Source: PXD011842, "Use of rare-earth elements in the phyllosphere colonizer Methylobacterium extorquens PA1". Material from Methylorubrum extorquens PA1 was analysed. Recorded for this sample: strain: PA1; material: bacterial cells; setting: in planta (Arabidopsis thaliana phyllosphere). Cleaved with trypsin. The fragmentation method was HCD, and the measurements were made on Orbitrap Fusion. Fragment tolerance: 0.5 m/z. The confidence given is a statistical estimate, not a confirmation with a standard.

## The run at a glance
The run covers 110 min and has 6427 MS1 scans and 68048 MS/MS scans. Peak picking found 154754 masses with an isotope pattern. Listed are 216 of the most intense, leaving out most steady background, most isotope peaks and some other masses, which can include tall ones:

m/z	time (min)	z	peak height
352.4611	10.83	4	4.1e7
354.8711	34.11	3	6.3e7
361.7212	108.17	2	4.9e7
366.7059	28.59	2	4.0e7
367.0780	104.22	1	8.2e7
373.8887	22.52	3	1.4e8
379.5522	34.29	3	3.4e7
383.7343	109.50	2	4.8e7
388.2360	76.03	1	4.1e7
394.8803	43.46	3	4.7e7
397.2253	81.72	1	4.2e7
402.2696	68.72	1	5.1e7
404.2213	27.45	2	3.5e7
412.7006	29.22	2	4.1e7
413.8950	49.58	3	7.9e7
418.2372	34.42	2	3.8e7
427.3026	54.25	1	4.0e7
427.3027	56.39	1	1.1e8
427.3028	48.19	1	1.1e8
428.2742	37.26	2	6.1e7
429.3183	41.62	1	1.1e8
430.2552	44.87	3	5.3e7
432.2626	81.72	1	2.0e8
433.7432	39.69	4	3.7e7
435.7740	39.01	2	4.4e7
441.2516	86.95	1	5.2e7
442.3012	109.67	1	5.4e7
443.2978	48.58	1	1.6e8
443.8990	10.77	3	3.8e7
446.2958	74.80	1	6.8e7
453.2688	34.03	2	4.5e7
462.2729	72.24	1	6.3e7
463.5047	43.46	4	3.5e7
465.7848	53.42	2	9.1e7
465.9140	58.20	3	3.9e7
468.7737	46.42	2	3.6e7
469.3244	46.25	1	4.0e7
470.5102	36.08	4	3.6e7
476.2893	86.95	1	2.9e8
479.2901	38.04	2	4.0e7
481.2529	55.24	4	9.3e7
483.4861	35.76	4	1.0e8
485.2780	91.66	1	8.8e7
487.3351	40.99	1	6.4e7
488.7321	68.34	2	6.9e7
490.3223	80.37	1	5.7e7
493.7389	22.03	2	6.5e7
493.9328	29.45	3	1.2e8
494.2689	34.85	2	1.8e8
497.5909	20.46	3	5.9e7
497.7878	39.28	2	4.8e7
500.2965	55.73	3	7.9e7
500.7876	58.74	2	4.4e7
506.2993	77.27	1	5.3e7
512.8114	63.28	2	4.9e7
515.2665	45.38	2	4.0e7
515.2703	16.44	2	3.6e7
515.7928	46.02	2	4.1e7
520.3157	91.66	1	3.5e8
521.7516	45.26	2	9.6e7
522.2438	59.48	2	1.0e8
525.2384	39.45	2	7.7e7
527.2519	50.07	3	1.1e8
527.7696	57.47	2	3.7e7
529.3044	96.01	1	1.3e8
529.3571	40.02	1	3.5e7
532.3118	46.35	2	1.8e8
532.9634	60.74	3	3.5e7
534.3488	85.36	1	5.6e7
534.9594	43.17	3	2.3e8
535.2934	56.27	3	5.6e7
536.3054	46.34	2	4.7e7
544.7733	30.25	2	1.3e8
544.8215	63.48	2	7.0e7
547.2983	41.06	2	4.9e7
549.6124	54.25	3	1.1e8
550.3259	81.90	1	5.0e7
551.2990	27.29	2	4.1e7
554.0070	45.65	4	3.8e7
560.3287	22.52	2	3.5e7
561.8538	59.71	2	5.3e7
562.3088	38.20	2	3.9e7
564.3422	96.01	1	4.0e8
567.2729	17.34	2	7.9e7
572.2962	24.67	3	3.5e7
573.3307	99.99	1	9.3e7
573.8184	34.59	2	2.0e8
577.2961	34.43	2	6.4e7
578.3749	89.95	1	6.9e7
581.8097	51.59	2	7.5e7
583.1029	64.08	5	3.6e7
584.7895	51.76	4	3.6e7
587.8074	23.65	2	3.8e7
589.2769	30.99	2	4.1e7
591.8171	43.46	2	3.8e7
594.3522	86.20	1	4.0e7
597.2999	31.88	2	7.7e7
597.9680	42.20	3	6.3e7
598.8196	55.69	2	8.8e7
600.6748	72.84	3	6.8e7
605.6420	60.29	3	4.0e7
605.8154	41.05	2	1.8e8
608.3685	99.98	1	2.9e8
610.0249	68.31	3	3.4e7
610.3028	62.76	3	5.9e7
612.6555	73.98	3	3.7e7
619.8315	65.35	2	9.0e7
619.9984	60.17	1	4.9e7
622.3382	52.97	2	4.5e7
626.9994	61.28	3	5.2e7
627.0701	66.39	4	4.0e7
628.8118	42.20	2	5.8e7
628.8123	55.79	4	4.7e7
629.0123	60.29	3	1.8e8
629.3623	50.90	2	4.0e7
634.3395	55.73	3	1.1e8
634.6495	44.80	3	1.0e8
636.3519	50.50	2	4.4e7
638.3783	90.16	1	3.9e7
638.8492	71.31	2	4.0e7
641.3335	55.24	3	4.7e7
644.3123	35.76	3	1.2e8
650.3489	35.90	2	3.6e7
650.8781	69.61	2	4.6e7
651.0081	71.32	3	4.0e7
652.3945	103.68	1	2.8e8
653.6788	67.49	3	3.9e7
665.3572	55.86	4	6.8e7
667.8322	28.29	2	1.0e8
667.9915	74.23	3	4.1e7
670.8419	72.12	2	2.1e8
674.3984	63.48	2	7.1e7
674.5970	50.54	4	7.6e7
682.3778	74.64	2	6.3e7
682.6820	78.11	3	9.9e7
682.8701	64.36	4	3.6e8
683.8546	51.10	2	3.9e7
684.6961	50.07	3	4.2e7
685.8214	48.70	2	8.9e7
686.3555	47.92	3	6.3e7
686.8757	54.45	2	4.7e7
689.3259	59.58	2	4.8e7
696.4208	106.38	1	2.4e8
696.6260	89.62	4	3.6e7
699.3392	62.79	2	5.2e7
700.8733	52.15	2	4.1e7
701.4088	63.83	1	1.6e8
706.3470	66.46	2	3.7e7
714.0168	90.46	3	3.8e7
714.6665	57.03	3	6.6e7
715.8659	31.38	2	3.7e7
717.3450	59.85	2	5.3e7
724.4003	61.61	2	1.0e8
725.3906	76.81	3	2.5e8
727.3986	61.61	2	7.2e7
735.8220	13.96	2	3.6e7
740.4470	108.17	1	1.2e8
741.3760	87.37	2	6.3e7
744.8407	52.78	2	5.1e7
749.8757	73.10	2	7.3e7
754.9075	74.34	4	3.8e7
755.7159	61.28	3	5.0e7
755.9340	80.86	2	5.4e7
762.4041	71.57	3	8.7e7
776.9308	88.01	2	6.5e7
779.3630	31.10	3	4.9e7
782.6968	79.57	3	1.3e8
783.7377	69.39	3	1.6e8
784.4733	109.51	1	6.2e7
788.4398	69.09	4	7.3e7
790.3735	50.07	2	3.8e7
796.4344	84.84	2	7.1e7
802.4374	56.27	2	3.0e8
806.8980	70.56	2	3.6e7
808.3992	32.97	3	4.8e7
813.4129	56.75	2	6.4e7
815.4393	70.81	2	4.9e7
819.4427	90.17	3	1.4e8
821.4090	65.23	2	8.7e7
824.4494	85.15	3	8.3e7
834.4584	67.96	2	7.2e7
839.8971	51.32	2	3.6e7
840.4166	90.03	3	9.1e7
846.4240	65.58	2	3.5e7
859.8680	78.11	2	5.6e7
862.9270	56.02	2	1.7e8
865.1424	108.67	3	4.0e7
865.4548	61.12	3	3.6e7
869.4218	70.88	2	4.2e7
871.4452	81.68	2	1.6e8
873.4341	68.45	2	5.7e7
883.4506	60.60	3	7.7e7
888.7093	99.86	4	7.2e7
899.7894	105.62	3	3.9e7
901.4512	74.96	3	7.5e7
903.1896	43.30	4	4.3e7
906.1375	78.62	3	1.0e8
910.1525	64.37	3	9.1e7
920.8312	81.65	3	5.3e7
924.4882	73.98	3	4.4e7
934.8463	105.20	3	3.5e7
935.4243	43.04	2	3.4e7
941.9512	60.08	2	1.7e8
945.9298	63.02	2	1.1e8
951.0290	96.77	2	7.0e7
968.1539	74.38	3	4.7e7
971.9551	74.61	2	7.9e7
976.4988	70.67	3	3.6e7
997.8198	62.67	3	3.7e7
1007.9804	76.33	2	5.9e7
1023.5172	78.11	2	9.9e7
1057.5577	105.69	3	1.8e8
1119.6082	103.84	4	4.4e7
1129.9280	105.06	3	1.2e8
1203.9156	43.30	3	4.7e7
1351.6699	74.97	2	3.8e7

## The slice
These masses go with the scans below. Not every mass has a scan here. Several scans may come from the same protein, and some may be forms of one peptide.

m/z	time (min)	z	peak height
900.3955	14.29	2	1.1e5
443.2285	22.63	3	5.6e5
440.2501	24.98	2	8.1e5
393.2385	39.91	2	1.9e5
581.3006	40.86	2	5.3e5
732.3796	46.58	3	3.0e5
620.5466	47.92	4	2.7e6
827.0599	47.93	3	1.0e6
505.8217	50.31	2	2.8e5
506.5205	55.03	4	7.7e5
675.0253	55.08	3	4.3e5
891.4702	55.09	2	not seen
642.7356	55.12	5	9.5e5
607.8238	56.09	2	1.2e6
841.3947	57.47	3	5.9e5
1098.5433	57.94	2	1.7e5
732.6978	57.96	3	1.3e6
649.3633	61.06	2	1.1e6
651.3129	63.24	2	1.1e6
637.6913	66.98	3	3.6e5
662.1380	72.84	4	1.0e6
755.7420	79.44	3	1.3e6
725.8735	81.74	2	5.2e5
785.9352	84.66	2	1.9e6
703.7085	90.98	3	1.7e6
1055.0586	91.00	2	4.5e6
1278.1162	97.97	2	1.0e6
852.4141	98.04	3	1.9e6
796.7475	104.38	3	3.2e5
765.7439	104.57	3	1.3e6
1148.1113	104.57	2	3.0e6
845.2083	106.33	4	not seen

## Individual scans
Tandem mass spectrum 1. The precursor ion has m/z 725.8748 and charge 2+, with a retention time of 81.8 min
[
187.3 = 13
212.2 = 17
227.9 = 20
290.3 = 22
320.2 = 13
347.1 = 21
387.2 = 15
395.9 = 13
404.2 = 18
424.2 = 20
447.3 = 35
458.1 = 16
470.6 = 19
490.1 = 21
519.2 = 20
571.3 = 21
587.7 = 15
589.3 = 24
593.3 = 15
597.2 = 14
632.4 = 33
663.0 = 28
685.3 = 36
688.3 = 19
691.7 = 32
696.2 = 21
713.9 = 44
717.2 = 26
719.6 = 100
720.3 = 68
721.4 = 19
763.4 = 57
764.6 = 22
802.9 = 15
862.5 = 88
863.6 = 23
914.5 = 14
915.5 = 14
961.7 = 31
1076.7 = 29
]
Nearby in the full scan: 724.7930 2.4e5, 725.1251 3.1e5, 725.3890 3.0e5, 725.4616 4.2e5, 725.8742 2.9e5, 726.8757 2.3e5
Marked peaks: {"404.2": "y4", "519.2": "y5", "632.4": "y6", "763.4": "y7", "862.5": "y8", "961.7": "y9", "1076.7": "y10", "227.9": "b3", "490.1": "b5", "589.3": "b6", "688.3": "b7", "387.2": "y4-17", "571.3": "b6-18", "914.5": "b9-18", "347.1": "a4", "717.2": "p-18(2+)", "863.6": "y8 isotope"}
Proposed peptides:
1. LGGFDVVMLDTAGR (confident)

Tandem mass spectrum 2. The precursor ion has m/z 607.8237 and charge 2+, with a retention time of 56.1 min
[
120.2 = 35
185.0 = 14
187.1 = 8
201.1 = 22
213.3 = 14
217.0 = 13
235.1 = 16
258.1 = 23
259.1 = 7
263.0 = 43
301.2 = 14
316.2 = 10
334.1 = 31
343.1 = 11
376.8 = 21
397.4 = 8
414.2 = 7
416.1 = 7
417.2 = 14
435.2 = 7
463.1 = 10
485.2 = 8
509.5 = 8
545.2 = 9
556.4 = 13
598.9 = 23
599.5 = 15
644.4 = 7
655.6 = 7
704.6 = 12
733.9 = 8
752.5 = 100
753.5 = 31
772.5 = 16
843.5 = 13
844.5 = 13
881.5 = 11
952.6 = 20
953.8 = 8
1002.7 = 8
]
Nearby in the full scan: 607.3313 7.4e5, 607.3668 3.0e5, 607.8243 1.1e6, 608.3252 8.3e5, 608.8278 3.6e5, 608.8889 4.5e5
Marked peaks: {"301.2": "y3", "414.2": "y4", "485.2": "y5", "556.4": "y6", "655.6": "y7", "752.5": "y8", "376.8": "y8(2+)", "881.5": "y9", "952.6": "y10", "263.0": "b2", "334.1": "b3", "463.1": "b4", "397.4": "y4-17", "316.2": "b3-18", "235.1": "a2", "435.2": "a4", "598.9": "p-18(2+)", "753.5": "y8 isotope", "953.8": "y10 isotope"}
Proposed peptides:
1. FDAEPVAALGPK (confident)

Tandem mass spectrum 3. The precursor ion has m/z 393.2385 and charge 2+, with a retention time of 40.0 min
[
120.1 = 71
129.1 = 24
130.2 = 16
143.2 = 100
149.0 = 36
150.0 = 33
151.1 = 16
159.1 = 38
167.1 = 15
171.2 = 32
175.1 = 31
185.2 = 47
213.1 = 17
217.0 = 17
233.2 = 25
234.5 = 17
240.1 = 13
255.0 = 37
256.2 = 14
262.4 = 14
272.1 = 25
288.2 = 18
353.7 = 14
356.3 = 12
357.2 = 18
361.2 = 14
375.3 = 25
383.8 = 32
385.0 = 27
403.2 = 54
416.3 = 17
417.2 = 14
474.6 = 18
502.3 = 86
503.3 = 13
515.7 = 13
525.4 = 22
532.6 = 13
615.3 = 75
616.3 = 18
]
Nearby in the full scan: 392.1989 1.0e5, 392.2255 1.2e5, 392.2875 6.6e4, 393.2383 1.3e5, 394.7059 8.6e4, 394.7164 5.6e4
Marked peaks: {"175.1": "y1", "272.1": "y2", "403.2": "y3", "502.3": "y4", "615.3": "y5", "171.2": "b2", "143.2": "a2", "503.3": "y4 isotope", "616.3": "y5 isotope"}
Proposed peptides:
1. AVIVMPR (fairly confident)

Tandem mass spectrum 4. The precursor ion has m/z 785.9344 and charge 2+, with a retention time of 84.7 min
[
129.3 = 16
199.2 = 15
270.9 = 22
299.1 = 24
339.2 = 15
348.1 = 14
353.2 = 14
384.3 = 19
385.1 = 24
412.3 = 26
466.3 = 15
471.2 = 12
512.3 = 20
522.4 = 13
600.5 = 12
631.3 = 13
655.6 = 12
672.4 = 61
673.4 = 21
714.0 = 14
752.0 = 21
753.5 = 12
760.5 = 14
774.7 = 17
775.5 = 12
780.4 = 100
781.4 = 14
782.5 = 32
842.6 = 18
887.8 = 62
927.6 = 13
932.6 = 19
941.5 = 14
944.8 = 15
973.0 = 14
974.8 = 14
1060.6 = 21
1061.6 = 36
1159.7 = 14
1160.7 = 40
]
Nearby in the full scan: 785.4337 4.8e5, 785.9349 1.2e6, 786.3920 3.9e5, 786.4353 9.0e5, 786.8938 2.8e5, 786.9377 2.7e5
Marked peaks: {"672.4": "y6", "932.6": "y8", "1060.6": "y9", "1159.7": "y10", "129.3": "b2", "299.1": "b4", "412.3": "b5", "384.3": "a5 or y7-18(2+)", "673.4": "y6 isotope"}
Proposed peptides:
1. AGGLLVQFLPTSPDR (fairly confident)

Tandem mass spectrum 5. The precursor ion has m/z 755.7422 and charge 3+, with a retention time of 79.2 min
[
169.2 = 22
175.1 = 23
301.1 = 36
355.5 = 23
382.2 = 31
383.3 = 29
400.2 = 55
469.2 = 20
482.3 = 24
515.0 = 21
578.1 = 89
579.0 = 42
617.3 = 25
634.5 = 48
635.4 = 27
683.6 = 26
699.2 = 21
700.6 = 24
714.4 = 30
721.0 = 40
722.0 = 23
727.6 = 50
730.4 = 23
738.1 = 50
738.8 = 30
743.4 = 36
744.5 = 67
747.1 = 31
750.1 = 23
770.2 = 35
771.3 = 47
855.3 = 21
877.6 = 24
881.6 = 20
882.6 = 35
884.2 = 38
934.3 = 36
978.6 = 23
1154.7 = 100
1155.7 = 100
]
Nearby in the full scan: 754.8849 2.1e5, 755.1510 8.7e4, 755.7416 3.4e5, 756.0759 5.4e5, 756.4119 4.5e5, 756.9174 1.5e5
Marked peaks: {"175.1": "y1", "744.5": "y6", "1154.7": "y10", "578.1": "y10(2+)", "634.5": "y11(2+)", "770.2": "y14(2+)", "884.2": "y16(2+)", "382.2": "b5-18", "400.2": "b5 or y3", "750.1": "p-18(3+)"}
Proposed peptides:
1. VGGDAVDIATVLPALEETNPKR (fairly confident)

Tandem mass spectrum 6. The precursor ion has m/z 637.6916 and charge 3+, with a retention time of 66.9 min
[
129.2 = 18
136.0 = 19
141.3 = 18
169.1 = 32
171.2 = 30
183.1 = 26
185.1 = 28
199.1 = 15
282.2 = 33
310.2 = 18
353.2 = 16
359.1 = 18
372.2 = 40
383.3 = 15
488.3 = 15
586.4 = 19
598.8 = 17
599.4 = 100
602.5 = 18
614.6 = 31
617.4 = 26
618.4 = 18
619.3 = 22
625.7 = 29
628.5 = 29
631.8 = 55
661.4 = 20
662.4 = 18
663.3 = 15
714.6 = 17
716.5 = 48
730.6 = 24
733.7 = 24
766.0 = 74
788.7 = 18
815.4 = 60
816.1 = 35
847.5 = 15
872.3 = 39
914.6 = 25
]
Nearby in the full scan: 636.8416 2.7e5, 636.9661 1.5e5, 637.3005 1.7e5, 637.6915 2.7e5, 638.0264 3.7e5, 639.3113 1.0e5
Marked peaks: {"372.2": "y4", "586.4": "y6", "914.6": "y9", "730.6": "y14(2+)", "766.0": "y15(2+)", "815.4": "y16(2+)", "872.3": "y17(2+)", "169.1": "b2", "282.2": "b3", "847.5": "b17(2+)", "599.4": "y12(2+) or b6", "631.8": "p-18(3+)"}
Proposed peptides:
1. APIVAFDPADKSILTPGAK (confident)

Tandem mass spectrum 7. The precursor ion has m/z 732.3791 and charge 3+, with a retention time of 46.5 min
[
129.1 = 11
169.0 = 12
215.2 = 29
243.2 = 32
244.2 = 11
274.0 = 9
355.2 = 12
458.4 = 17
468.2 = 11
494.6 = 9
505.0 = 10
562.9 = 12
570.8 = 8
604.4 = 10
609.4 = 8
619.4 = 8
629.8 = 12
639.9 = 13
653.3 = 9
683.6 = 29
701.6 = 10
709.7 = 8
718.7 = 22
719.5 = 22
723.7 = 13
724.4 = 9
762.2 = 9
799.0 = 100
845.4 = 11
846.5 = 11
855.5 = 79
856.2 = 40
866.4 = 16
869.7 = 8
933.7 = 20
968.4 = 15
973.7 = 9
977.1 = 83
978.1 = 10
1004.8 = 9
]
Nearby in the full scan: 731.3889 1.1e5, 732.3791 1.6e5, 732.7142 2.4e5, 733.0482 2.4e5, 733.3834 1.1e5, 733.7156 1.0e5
Marked peaks: {"604.4": "y13(2+)", "683.6": "y15(2+)", "718.7": "y16(2+)", "799.0": "y17(2+)", "855.5": "y18(2+)", "570.8": "y18(3+)", "933.7": "y20(2+)", "977.1": "y21(2+)", "243.2": "b2", "129.1": "y1-18", "846.5": "y18-18(2+)", "468.2": "b5-18", "215.2": "a2", "458.4": "a5", "639.9": "y14(2+) or b13-18(2+)"}
Proposed peptides:
1. LESGVIC[Carbamidomethyl]ASAGNHAQGVALAAAK (fairly confident)

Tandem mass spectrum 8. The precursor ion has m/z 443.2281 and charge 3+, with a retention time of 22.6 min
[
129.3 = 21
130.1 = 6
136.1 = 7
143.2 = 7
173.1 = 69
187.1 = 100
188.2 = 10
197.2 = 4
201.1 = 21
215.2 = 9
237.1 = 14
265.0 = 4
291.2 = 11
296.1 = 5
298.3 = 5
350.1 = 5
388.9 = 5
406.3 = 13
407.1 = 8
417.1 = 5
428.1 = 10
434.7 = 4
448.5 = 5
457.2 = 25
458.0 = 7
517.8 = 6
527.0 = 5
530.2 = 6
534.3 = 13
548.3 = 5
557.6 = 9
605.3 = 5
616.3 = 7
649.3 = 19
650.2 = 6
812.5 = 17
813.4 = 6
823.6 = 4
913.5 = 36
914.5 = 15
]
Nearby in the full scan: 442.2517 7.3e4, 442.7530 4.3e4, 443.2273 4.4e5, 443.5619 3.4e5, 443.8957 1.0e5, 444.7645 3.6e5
Marked peaks: {"291.2": "y3", "406.3": "y4", "534.3": "y5", "649.3": "y6", "812.5": "y7", "913.5": "y8", "457.2": "y8(2+)", "557.6": "y10(2+)", "215.2": "b2", "197.2": "b2-18", "298.3": "b3-18", "388.9": "b7-18(2+)", "187.1": "a2", "136.1": "imm(Y)", "650.2": "y6 isotope", "813.4": "y7 isotope", "914.5": "y8 isotope"}
Proposed peptides:
1. TLTVTYDKDGSK (confident)

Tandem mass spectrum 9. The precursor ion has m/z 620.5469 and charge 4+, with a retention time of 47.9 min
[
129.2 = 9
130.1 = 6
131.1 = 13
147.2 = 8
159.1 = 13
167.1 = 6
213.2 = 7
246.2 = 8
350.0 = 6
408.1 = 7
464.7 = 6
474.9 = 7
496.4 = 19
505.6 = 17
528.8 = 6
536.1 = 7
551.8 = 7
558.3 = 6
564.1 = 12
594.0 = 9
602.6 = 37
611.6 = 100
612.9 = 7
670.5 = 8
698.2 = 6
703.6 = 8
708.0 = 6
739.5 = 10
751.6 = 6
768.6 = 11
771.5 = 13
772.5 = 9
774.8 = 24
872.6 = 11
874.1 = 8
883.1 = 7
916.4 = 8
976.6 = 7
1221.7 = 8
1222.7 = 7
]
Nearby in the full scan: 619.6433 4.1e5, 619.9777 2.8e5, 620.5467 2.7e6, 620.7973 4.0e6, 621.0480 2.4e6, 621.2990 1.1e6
Marked peaks: {"147.2": "y1", "246.2": "y2", "670.5": "y8", "771.5": "y9", "872.6": "y10", "505.6": "y11(2+)", "1221.7": "y13", "611.6": "y13(2+)", "408.1": "y13(3+)", "703.6": "y15(2+)", "708.0": "y21(3+)", "774.8": "y23(3+)", "129.2": "y1-18", "602.6": "y13-18(2+)", "768.6": "y23-18(3+)", "131.1": "a2", "1222.7": "y13 isotope"}
Proposed peptides:
1. GTAEGHYGWDAIPDHTTGGGGPVVK (fairly confident)

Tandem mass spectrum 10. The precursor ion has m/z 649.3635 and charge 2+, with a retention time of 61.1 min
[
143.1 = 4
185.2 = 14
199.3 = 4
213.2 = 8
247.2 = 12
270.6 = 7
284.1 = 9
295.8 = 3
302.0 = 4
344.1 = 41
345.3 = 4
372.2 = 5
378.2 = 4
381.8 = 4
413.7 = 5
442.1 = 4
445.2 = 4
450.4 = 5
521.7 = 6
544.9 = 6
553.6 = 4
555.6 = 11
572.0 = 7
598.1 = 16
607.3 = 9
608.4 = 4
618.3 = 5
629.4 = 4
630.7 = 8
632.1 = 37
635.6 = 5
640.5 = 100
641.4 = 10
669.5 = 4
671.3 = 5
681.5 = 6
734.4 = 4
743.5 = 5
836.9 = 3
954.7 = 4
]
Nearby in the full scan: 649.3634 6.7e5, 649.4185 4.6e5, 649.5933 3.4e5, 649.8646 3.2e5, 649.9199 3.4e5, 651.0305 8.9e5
Marked peaks: {"247.2": "y2", "344.1": "y3", "445.2": "y4", "213.2": "b2", "284.1": "b3", "954.7": "b10", "185.2": "a2", "640.5": "p-18(2+)"}
Proposed peptides:
1. LVAVGKDGLTPPM (fairly confident)

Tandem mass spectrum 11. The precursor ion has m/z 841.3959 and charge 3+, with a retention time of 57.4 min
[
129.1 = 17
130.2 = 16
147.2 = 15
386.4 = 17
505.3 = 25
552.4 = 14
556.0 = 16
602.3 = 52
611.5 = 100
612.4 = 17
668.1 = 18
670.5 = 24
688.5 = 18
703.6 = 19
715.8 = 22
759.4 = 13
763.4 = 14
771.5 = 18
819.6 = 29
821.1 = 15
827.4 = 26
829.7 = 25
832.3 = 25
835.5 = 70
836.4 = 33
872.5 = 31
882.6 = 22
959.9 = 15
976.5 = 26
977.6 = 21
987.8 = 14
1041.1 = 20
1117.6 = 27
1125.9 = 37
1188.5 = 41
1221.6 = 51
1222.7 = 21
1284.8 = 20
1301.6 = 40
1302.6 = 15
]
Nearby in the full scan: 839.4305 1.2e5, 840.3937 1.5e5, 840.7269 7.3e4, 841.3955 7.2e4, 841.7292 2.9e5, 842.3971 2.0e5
Marked peaks: none made
Proposed peptides: no reliable match

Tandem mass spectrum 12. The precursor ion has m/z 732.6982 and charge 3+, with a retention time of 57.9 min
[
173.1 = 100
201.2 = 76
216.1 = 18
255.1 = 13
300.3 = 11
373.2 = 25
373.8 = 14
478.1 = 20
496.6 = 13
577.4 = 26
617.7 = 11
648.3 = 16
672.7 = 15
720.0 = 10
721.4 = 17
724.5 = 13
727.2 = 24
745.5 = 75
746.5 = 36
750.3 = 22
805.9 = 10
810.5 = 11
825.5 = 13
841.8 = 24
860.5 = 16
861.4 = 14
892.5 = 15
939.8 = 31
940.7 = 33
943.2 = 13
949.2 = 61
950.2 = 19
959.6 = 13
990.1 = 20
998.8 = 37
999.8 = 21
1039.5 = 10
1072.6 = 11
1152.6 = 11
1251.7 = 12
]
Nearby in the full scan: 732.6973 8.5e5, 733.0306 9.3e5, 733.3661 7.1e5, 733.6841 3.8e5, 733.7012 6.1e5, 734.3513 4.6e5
Marked peaks: {"577.4": "y5", "648.3": "y6", "745.5": "y7", "860.5": "y8", "959.6": "y9", "1072.6": "y10", "841.8": "y15(2+)", "949.2": "y17(2+)", "998.8": "y18(2+)", "201.2": "b2", "300.3": "b3", "810.5": "b15(2+)", "173.1": "a2", "373.2": "y3-18 or y7(2+)", "746.5": "y7 isotope"}
Proposed peptides:
1. SLVNTVEDHEIVDPAVSSER (confident)

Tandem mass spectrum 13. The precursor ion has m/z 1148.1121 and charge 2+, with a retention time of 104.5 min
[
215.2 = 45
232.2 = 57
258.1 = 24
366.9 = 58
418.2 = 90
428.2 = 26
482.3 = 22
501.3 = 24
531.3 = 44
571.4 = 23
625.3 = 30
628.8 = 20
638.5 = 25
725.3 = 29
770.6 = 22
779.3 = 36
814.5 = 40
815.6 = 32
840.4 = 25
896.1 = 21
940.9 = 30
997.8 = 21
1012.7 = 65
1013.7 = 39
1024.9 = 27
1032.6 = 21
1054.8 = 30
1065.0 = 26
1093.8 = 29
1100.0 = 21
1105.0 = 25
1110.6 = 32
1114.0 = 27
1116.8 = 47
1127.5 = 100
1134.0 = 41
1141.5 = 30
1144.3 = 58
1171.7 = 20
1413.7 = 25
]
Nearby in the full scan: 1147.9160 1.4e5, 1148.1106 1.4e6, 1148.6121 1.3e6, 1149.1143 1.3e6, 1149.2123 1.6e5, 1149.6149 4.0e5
Marked peaks: {"232.2": "y2", "418.2": "y3", "531.3": "y4", "814.5": "y6", "1012.7": "y8", "1127.5": "y9", "628.8": "y10(2+)", "1413.7": "y12", "482.3": "b5-18", "638.5": "b7-18", "215.2": "a2", "571.4": "a6", "1013.7": "y8 isotope"}
Proposed peptides:
1. EIVTGVGILGTQDPTPWIWGR (fairly confident)

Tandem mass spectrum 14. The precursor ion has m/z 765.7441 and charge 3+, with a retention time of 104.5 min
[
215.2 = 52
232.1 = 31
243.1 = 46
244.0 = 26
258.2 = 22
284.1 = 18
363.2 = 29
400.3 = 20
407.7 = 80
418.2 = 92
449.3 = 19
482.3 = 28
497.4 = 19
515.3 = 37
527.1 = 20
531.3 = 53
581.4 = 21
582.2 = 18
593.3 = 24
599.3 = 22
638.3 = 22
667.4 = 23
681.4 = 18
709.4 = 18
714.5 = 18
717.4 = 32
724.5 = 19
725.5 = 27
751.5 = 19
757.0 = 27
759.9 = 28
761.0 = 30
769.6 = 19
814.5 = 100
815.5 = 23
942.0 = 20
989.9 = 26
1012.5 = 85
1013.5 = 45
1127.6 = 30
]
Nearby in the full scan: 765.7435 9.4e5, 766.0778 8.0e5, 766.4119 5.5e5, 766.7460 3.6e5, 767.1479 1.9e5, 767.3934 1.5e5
The same neutral mass as scan 13, in a different charge state and at about the same time. The peaks in common include that scan's y2, y3, y4, y6, y8 and y9.
Marked peaks: {"232.1": "y2", "418.2": "y3", "531.3": "y4", "717.4": "y5", "814.5": "y6", "407.7": "y6(2+)", "1012.5": "y8", "1127.6": "y9", "243.1": "b2", "599.3": "b6", "482.3": "b5-18", "638.3": "b7-18", "751.5": "b8-18", "215.2": "a2", "759.9": "p-18(3+)", "815.5": "y6 isotope", "1013.5": "y8 isotope"}
Proposed peptides:
1. EIVTGVGILGTQDPTPWIWGR (confident)

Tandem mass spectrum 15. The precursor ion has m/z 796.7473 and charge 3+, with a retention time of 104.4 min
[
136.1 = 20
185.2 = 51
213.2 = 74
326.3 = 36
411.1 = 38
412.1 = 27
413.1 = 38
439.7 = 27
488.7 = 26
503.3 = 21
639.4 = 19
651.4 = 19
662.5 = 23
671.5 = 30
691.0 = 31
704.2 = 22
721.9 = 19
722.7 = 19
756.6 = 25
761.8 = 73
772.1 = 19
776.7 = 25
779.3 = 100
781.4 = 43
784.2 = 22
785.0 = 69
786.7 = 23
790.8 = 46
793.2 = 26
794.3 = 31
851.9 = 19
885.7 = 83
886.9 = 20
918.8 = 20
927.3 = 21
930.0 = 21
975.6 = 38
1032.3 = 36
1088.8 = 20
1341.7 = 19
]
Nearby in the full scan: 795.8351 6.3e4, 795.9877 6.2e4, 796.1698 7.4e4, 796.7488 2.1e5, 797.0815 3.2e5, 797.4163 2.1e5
Marked peaks: {"639.4": "y5", "1341.7": "y11", "671.5": "y11(2+)", "721.9": "y12(2+)", "918.8": "y15(2+)", "975.6": "y16(2+)", "1032.3": "y17(2+)", "1088.8": "y18(2+)", "213.2": "b2", "326.3": "b3", "776.7": "b13(2+)", "662.5": "y11-18(2+)", "851.9": "y14-18(2+)", "651.4": "b6-17", "185.2": "a2", "790.8": "p-18(3+)", "136.1": "imm(Y)"}
Proposed peptides:
1. VLLLNDDYTPMEFVVHVVER (fairly confident)

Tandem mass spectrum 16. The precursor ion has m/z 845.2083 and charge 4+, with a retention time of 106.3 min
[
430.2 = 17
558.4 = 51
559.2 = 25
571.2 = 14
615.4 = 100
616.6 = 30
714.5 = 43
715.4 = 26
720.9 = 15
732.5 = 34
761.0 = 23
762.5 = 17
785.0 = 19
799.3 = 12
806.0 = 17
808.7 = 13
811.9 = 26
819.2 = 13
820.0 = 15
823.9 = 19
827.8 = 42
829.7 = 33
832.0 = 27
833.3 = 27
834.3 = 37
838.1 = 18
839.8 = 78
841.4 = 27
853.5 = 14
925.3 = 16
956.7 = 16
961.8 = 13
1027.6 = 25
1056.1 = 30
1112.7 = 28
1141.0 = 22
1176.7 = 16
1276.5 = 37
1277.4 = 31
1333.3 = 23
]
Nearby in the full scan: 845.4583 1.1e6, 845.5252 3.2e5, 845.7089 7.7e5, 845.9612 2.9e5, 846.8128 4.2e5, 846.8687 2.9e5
Marked peaks: {"430.2": "y4", "558.4": "y6", "615.4": "y7", "714.5": "y8", "956.7": "y10", "853.5": "b16(2+)", "1141.0": "b22(2+)", "1276.5": "b25(2+)", "559.2": "y6 isotope", "616.6": "y7 isotope", "715.4": "y8 isotope"}
Proposed peptides:
1. RRPDPATEGLAQGLGWFSLGLGAAEIVGGAAIAR (fairly confident)

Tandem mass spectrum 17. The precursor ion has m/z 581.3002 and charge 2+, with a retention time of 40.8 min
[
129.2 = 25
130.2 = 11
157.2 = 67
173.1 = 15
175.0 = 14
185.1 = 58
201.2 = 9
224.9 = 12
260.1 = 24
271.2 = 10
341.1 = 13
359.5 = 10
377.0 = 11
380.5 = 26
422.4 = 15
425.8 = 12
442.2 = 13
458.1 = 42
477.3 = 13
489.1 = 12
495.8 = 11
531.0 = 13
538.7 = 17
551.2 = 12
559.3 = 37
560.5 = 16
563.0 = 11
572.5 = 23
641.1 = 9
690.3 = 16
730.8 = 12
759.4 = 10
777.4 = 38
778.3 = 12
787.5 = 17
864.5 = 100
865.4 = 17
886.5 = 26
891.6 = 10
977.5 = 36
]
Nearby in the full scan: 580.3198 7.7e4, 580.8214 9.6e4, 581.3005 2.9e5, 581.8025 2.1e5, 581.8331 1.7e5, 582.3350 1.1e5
Marked peaks: {"175.0": "y1", "458.1": "y4", "559.3": "y5", "690.3": "y6", "777.4": "y7", "864.5": "y8", "977.5": "y9", "185.1": "b2", "759.4": "y7-18", "157.2": "a2", "572.5": "p-18(2+)", "560.5": "y5 isotope", "778.3": "y7 isotope", "865.4": "y8 isotope"}
Proposed peptides:
1. AIISSMTPGER (confident)

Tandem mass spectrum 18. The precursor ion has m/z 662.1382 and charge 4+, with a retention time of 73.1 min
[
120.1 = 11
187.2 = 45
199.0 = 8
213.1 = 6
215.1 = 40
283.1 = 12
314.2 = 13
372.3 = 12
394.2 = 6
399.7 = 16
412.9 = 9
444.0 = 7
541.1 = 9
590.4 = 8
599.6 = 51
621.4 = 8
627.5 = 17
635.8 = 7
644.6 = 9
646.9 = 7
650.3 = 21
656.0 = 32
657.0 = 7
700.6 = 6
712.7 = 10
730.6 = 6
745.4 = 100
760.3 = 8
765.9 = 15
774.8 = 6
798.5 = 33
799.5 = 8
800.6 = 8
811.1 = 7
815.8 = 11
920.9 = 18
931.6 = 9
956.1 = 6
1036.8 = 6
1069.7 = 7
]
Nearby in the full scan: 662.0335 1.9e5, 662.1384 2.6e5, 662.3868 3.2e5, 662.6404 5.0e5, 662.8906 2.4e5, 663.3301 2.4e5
Compared with scan 6, this peptide measures about 734.47 Da heavier. The peaks in common include that scan's y4, y14(2+), y15(2+) and y16(2+).
Marked peaks: {"372.3": "y4", "599.6": "y12(2+)", "730.6": "y14(2+)", "765.9": "y15(2+)", "815.8": "y16(2+)", "920.9": "y18(2+)", "956.1": "y19(2+)", "712.7": "y21(3+)", "745.4": "y22(3+)", "215.1": "b2", "314.2": "b3", "187.2": "a2", "120.1": "imm(F)"}
Proposed peptides:
1. TIVVPPKAPIVAFDPADKSILTPGAK (confident)

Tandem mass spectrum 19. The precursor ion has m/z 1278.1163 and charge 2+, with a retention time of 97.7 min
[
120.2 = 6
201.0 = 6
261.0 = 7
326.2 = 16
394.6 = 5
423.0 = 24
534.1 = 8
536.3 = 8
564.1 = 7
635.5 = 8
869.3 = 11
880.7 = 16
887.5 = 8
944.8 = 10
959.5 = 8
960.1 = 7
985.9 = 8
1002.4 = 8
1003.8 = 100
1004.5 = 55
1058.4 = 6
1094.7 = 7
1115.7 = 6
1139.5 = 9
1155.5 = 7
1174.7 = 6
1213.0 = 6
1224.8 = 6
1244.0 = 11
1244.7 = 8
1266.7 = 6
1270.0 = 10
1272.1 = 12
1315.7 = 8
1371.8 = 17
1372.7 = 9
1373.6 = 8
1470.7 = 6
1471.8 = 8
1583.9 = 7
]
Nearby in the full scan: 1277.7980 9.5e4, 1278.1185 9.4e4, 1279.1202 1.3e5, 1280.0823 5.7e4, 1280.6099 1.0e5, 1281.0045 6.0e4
Marked peaks: {"887.5": "y8", "1371.8": "y13", "1470.7": "y14", "1583.9": "y15", "1003.8": "y19(2+)", "201.0": "y2-18", "869.3": "y8-18", "1270.0": "p-17(2+)", "120.2": "imm(F)", "1372.7": "y13 isotope"}
Proposed peptides:
1. ASDFEPPLDIVGPQAMRPWASAEA (tentative)

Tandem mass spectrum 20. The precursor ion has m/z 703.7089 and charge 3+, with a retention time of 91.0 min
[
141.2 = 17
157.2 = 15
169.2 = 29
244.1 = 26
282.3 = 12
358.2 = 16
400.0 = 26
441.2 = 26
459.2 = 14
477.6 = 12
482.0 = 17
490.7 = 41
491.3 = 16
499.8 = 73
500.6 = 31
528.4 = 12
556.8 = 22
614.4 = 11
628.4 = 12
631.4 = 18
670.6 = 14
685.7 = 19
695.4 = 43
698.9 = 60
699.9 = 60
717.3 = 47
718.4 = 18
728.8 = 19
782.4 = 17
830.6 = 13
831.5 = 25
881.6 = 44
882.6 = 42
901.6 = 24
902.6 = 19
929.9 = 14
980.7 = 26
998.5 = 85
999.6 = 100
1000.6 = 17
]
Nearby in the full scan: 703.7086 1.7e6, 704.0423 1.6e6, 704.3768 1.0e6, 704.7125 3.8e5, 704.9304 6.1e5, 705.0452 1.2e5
Marked peaks: {"244.1": "y2", "358.2": "y3", "459.2": "y4", "717.3": "y6", "830.6": "y7", "901.6": "y8", "157.2": "b2", "614.4": "b7", "499.8": "b11(2+)", "490.7": "b11-18(2+)", "631.4": "b14-18(2+)", "400.0": "b5 or b9(2+)", "441.2": "y4-18 or b10-18(2+)", "998.5": "y9 or b11", "718.4": "y6 isotope"}
Proposed peptides:
1. VGGDAVDIATVLPALEETNPK (confident)

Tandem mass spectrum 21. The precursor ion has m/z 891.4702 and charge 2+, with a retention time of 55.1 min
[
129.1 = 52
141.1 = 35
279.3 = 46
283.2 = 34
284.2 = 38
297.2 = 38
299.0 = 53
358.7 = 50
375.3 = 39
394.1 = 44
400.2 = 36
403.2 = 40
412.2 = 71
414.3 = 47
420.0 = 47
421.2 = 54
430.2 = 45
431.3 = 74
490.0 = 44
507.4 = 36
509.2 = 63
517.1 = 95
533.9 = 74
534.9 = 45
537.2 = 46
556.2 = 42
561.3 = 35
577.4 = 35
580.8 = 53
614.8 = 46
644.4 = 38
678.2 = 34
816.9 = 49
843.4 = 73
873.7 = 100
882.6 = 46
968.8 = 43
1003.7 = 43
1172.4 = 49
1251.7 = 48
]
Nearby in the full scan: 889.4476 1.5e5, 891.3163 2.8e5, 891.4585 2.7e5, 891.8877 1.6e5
Marked peaks: {"1251.7": "y12", "403.2": "b4", "644.4": "b6", "129.1": "y1-18", "420.0": "y4 or y8(2+)", "882.6": "p-18(2+)"}
Proposed peptides:
1. SSLDQIKDGTFIGTATK (fairly confident)

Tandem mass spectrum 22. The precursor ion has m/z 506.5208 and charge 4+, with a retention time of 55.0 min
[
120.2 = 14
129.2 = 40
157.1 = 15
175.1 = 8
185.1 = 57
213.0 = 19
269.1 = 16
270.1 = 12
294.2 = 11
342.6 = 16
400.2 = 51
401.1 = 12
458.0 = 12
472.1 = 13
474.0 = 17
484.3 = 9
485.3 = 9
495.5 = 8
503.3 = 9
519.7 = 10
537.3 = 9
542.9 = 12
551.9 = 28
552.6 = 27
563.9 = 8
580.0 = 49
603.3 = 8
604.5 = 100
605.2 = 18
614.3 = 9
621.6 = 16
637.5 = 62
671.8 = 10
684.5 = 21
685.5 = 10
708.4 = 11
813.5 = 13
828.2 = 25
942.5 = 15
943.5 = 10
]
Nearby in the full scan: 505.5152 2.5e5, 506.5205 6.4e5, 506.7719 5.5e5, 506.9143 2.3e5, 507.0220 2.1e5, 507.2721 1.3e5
Marked peaks: {"175.1": "y1", "400.2": "y3", "537.3": "y4", "684.5": "y5", "813.5": "y6", "942.5": "y7", "563.9": "y9(2+)", "621.6": "y10(2+)", "828.2": "y14(2+)", "552.6": "y14(3+)", "604.5": "y16(3+)", "637.5": "y17(3+)", "213.0": "b2", "485.3": "b10(2+)", "157.1": "y1-18", "185.1": "a2", "342.6": "y5(2+) or b7(2+)", "120.2": "imm(F)", "401.1": "y3 isotope", "685.5": "y5 isotope", "943.5": "y7 isotope"}
Proposed peptides:
1. LVGVGEKVDALEEFHPQR (confident)

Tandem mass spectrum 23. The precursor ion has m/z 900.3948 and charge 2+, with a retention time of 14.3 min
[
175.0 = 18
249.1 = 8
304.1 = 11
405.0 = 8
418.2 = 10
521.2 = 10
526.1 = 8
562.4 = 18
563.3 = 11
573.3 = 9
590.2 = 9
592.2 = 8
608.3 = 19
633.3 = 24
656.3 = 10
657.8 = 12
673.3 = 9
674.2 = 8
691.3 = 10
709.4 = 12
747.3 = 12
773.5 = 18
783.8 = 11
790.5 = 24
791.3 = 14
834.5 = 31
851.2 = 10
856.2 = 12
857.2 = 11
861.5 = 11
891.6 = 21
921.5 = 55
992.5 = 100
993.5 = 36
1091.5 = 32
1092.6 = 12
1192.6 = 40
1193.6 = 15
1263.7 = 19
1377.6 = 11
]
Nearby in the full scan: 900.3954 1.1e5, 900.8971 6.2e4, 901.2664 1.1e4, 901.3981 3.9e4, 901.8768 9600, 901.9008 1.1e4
Marked peaks: {"418.2": "y4", "562.4": "y6", "633.3": "y7", "747.3": "y8", "834.5": "y9", "921.5": "y10", "992.5": "y11", "1091.5": "y12", "1192.6": "y13", "1263.7": "y14", "1377.6": "y15", "608.3": "b6", "709.4": "b7", "405.0": "b4-18", "590.2": "b6-18", "691.3": "b7-18", "790.5": "b8-18", "861.5": "b9-18", "175.0": "b2 or y1", "304.1": "y2 or b3-18", "891.6": "p-18(2+)", "993.5": "y11 isotope", "1092.6": "y12 isotope", "1193.6": "y13 isotope"}
Proposed peptides:
1. SSM[Oxidation]TNATVASSNAGSGGER (confident)

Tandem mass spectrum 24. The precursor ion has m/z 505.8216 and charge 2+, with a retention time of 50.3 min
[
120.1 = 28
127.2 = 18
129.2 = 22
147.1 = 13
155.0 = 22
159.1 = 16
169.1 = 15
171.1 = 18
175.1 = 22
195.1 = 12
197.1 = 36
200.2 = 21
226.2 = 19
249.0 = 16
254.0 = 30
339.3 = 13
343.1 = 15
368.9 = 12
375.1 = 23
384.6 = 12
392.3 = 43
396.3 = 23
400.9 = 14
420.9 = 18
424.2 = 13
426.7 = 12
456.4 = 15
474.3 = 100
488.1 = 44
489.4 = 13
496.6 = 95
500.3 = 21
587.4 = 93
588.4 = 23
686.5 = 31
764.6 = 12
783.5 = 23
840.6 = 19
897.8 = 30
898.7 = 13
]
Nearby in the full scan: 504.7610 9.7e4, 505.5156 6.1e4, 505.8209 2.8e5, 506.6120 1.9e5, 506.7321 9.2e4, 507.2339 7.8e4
Marked peaks: {"175.1": "y1", "375.1": "y3", "474.3": "y4", "587.4": "y5", "686.5": "y6", "783.5": "y7", "392.3": "y7(2+)", "840.6": "y8", "420.9": "y8(2+)", "171.1": "b2", "424.2": "b5", "456.4": "y4-18", "200.2": "a3", "396.3": "a5", "496.6": "p-18(2+)", "588.4": "y5 isotope"}
Proposed peptides:
1. LGGPVIVTVR (confident)

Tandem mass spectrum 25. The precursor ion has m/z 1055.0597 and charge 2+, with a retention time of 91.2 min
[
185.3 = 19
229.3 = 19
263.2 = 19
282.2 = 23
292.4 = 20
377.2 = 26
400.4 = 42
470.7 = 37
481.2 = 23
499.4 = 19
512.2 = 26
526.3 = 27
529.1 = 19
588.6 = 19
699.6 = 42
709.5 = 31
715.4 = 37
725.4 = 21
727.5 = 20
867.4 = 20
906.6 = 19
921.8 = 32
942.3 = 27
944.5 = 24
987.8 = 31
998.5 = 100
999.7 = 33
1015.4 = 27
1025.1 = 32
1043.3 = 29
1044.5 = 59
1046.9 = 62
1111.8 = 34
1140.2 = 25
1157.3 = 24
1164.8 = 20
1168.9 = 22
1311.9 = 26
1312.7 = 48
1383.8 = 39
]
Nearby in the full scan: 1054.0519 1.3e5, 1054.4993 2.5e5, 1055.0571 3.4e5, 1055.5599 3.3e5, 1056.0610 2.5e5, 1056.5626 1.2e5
Marked peaks: {"588.6": "y5", "1111.8": "y10", "1311.9": "y12", "400.4": "b5", "499.4": "b6", "727.5": "b8", "709.5": "b8-18", "699.6": "a8 or y6-18", "998.5": "y9 or b11"}
Proposed peptides:
1. VGGDAVDIATVLPALEETNPK (fairly confident)

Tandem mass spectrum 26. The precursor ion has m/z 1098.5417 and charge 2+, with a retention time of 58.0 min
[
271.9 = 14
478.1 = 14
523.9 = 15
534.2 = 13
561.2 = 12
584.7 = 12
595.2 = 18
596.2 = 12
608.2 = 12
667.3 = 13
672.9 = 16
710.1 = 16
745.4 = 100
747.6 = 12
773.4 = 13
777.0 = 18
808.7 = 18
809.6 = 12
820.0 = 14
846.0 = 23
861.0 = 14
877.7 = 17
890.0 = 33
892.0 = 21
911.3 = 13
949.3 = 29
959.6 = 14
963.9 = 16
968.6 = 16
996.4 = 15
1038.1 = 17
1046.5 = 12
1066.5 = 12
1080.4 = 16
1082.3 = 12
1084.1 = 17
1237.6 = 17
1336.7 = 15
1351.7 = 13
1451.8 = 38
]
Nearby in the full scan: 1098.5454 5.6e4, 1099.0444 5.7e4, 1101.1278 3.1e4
Same neutral mass as scan 12, in a different charge state and at about the same time. Recurring here: that scan's y7, y9 and y17(2+).
Marked peaks: {"478.1": "y4", "745.4": "y7", "959.6": "y9", "892.0": "y16(2+)", "949.3": "y17(2+)", "1237.6": "b11", "1336.7": "b12", "1451.8": "b13"}
Proposed peptides:
1. SLVNTVEDHEIVDPAVSSER (fairly confident)

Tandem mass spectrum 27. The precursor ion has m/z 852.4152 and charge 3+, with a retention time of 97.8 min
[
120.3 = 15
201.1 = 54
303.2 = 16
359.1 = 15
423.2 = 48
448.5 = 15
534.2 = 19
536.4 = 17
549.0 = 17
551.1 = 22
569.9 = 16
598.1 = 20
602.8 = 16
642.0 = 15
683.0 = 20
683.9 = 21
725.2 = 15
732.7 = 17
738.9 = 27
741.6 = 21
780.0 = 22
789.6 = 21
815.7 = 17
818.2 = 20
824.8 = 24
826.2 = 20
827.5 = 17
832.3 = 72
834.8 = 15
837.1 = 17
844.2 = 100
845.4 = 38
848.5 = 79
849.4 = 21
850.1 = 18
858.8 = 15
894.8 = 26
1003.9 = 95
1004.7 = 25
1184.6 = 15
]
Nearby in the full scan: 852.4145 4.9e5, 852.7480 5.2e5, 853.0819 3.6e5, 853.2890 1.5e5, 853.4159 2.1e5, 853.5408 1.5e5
Marked peaks: {"850.1": "y16(2+)", "1003.9": "y19(2+)", "1184.6": "b11", "834.8": "b16(2+)", "201.1": "y2-18", "359.1": "y4-18", "826.2": "b16-18(2+)", "120.3": "imm(F)"}
Proposed peptides:
1. ASDFEPPLDIVGPQAMRPWASAEA (tentative)

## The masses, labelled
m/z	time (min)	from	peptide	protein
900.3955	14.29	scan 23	SSM[Oxidation]TNATVASSNAGSGGER	Metal ABC transporter permease (A0A1S1P1U2)
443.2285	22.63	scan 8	TLTVTYDKDGSK	Metal ABC transporter permease (A0A1S1P1U2)
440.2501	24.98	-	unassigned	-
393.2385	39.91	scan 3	AVIVMPR	ilvA
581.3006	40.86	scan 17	AIISSMTPGER	ffh
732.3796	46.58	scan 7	LESGVIC[Carbamidomethyl]ASAGNHAQGVALAAAK	ilvA
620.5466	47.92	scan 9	GTAEGHYGWDAIPDHTTGGGGPVVK	Metal ABC transporter permease (A0A1S1P1U2)
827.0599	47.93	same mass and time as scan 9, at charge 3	GTAEGHYGWDAIPDHTTGGGGPVVK	Metal ABC transporter permease (A0A1S1P1U2)
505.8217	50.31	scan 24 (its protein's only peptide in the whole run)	LGGPVIVTVR	DNA-binding response regulator (A0A1S1P7V3) (rests on one peptide)
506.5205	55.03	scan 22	LVGVGEKVDALEEFHPQR	ffh
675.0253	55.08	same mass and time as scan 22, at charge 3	LVGVGEKVDALEEFHPQR	ffh
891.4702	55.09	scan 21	SSLDQIKDGTFIGTATK	Metal ABC transporter permease (A0A1S1P1U2)
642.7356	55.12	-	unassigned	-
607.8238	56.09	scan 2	FDAEPVAALGPK	Hsp33-like chaperonin (A0A2N9AT57)
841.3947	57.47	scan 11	unassigned	-
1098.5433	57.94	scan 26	SLVNTVEDHEIVDPAVSSER	Hsp33-like chaperonin (A0A2N9AT57)
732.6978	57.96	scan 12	SLVNTVEDHEIVDPAVSSER	Hsp33-like chaperonin (A0A2N9AT57)
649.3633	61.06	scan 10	LVAVGKDGLTPPM	Metal ABC transporter permease (A0A1S1P1U2)
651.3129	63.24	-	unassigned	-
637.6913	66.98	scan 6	APIVAFDPADKSILTPGAK	Metal ABC transporter permease (A0A1S1P1U2)
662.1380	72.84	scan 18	TIVVPPKAPIVAFDPADKSILTPGAK	Metal ABC transporter permease (A0A1S1P1U2)
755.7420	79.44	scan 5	VGGDAVDIATVLPALEETNPKR	Cyclase dehydrase (A0A2N9AS12)
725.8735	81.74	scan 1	LGGFDVVMLDTAGR	ffh
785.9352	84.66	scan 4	AGGLLVQFLPTSPDR	Hsp33-like chaperonin (A0A2N9AT57)
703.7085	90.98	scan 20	VGGDAVDIATVLPALEETNPK	Cyclase dehydrase (A0A2N9AS12)
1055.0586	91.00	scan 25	VGGDAVDIATVLPALEETNPK	Cyclase dehydrase (A0A2N9AS12)
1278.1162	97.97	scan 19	ASDFEPPLDIVGPQAMRPWASAEA (uncertain)	Cyclase dehydrase (A0A2N9AS12), if the peptide is right
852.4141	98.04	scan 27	ASDFEPPLDIVGPQAMRPWASAEA (uncertain)	Cyclase dehydrase (A0A2N9AS12), if the peptide is right
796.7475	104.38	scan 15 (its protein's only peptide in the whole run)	VLLLNDDYTPMEFVVHVVER	clpS (rests on one peptide)
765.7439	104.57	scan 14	EIVTGVGILGTQDPTPWIWGR	Cyclase dehydrase (A0A2N9AS12)
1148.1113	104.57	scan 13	EIVTGVGILGTQDPTPWIWGR	Cyclase dehydrase (A0A2N9AS12)
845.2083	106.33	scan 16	RRPDPATEGLAQGLGWFSLGLGAAEIVGGAAIAR	Cyclase dehydrase (A0A2N9AS12)

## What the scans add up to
- Scans 1, 17 and 22: 3 peptides of Signal recognition particle protein (ffh, A0A1S1P2D6, Methylorubrum extorquens). These scans cover residues 181-194, 272-289 and 378-388 of its 520 residues.
- Scans 2, 4, 12 and 26: 3 peptides of Hsp33-like chaperonin (TK0001_3923, A0A2N9AT57, Methylorubrum extorquens). These scans cover residues 107-118, 189-203 and 236-255 of its 335 residues.
- Scans 3 and 7: 2 peptides of L-threonine dehydratase (ilvA, A0A2N9AQA7, Methylorubrum extorquens). These scans cover residues 106-128 and 133-139 of its 550 residues.
- Scans 5, 13, 14, 16, 20 and 25: 4 peptides of Cyclase dehydrase (TK0001_3565, A0A2N9AS12, Methylorubrum extorquens). These scans cover residues 22-55 and 73-115 of its 194 residues. Scans 19 and 27 may belong here too.
- Scans 6, 8, 9, 10, 18, 21 and 23: 7 peptides of Metal ABC transporter permease (BK022_21335, A0A1S1P1U2, Methylorubrum extorquens). These scans cover residues 66-82, 101-125, 148-204 and 220-232 of its 232 residues.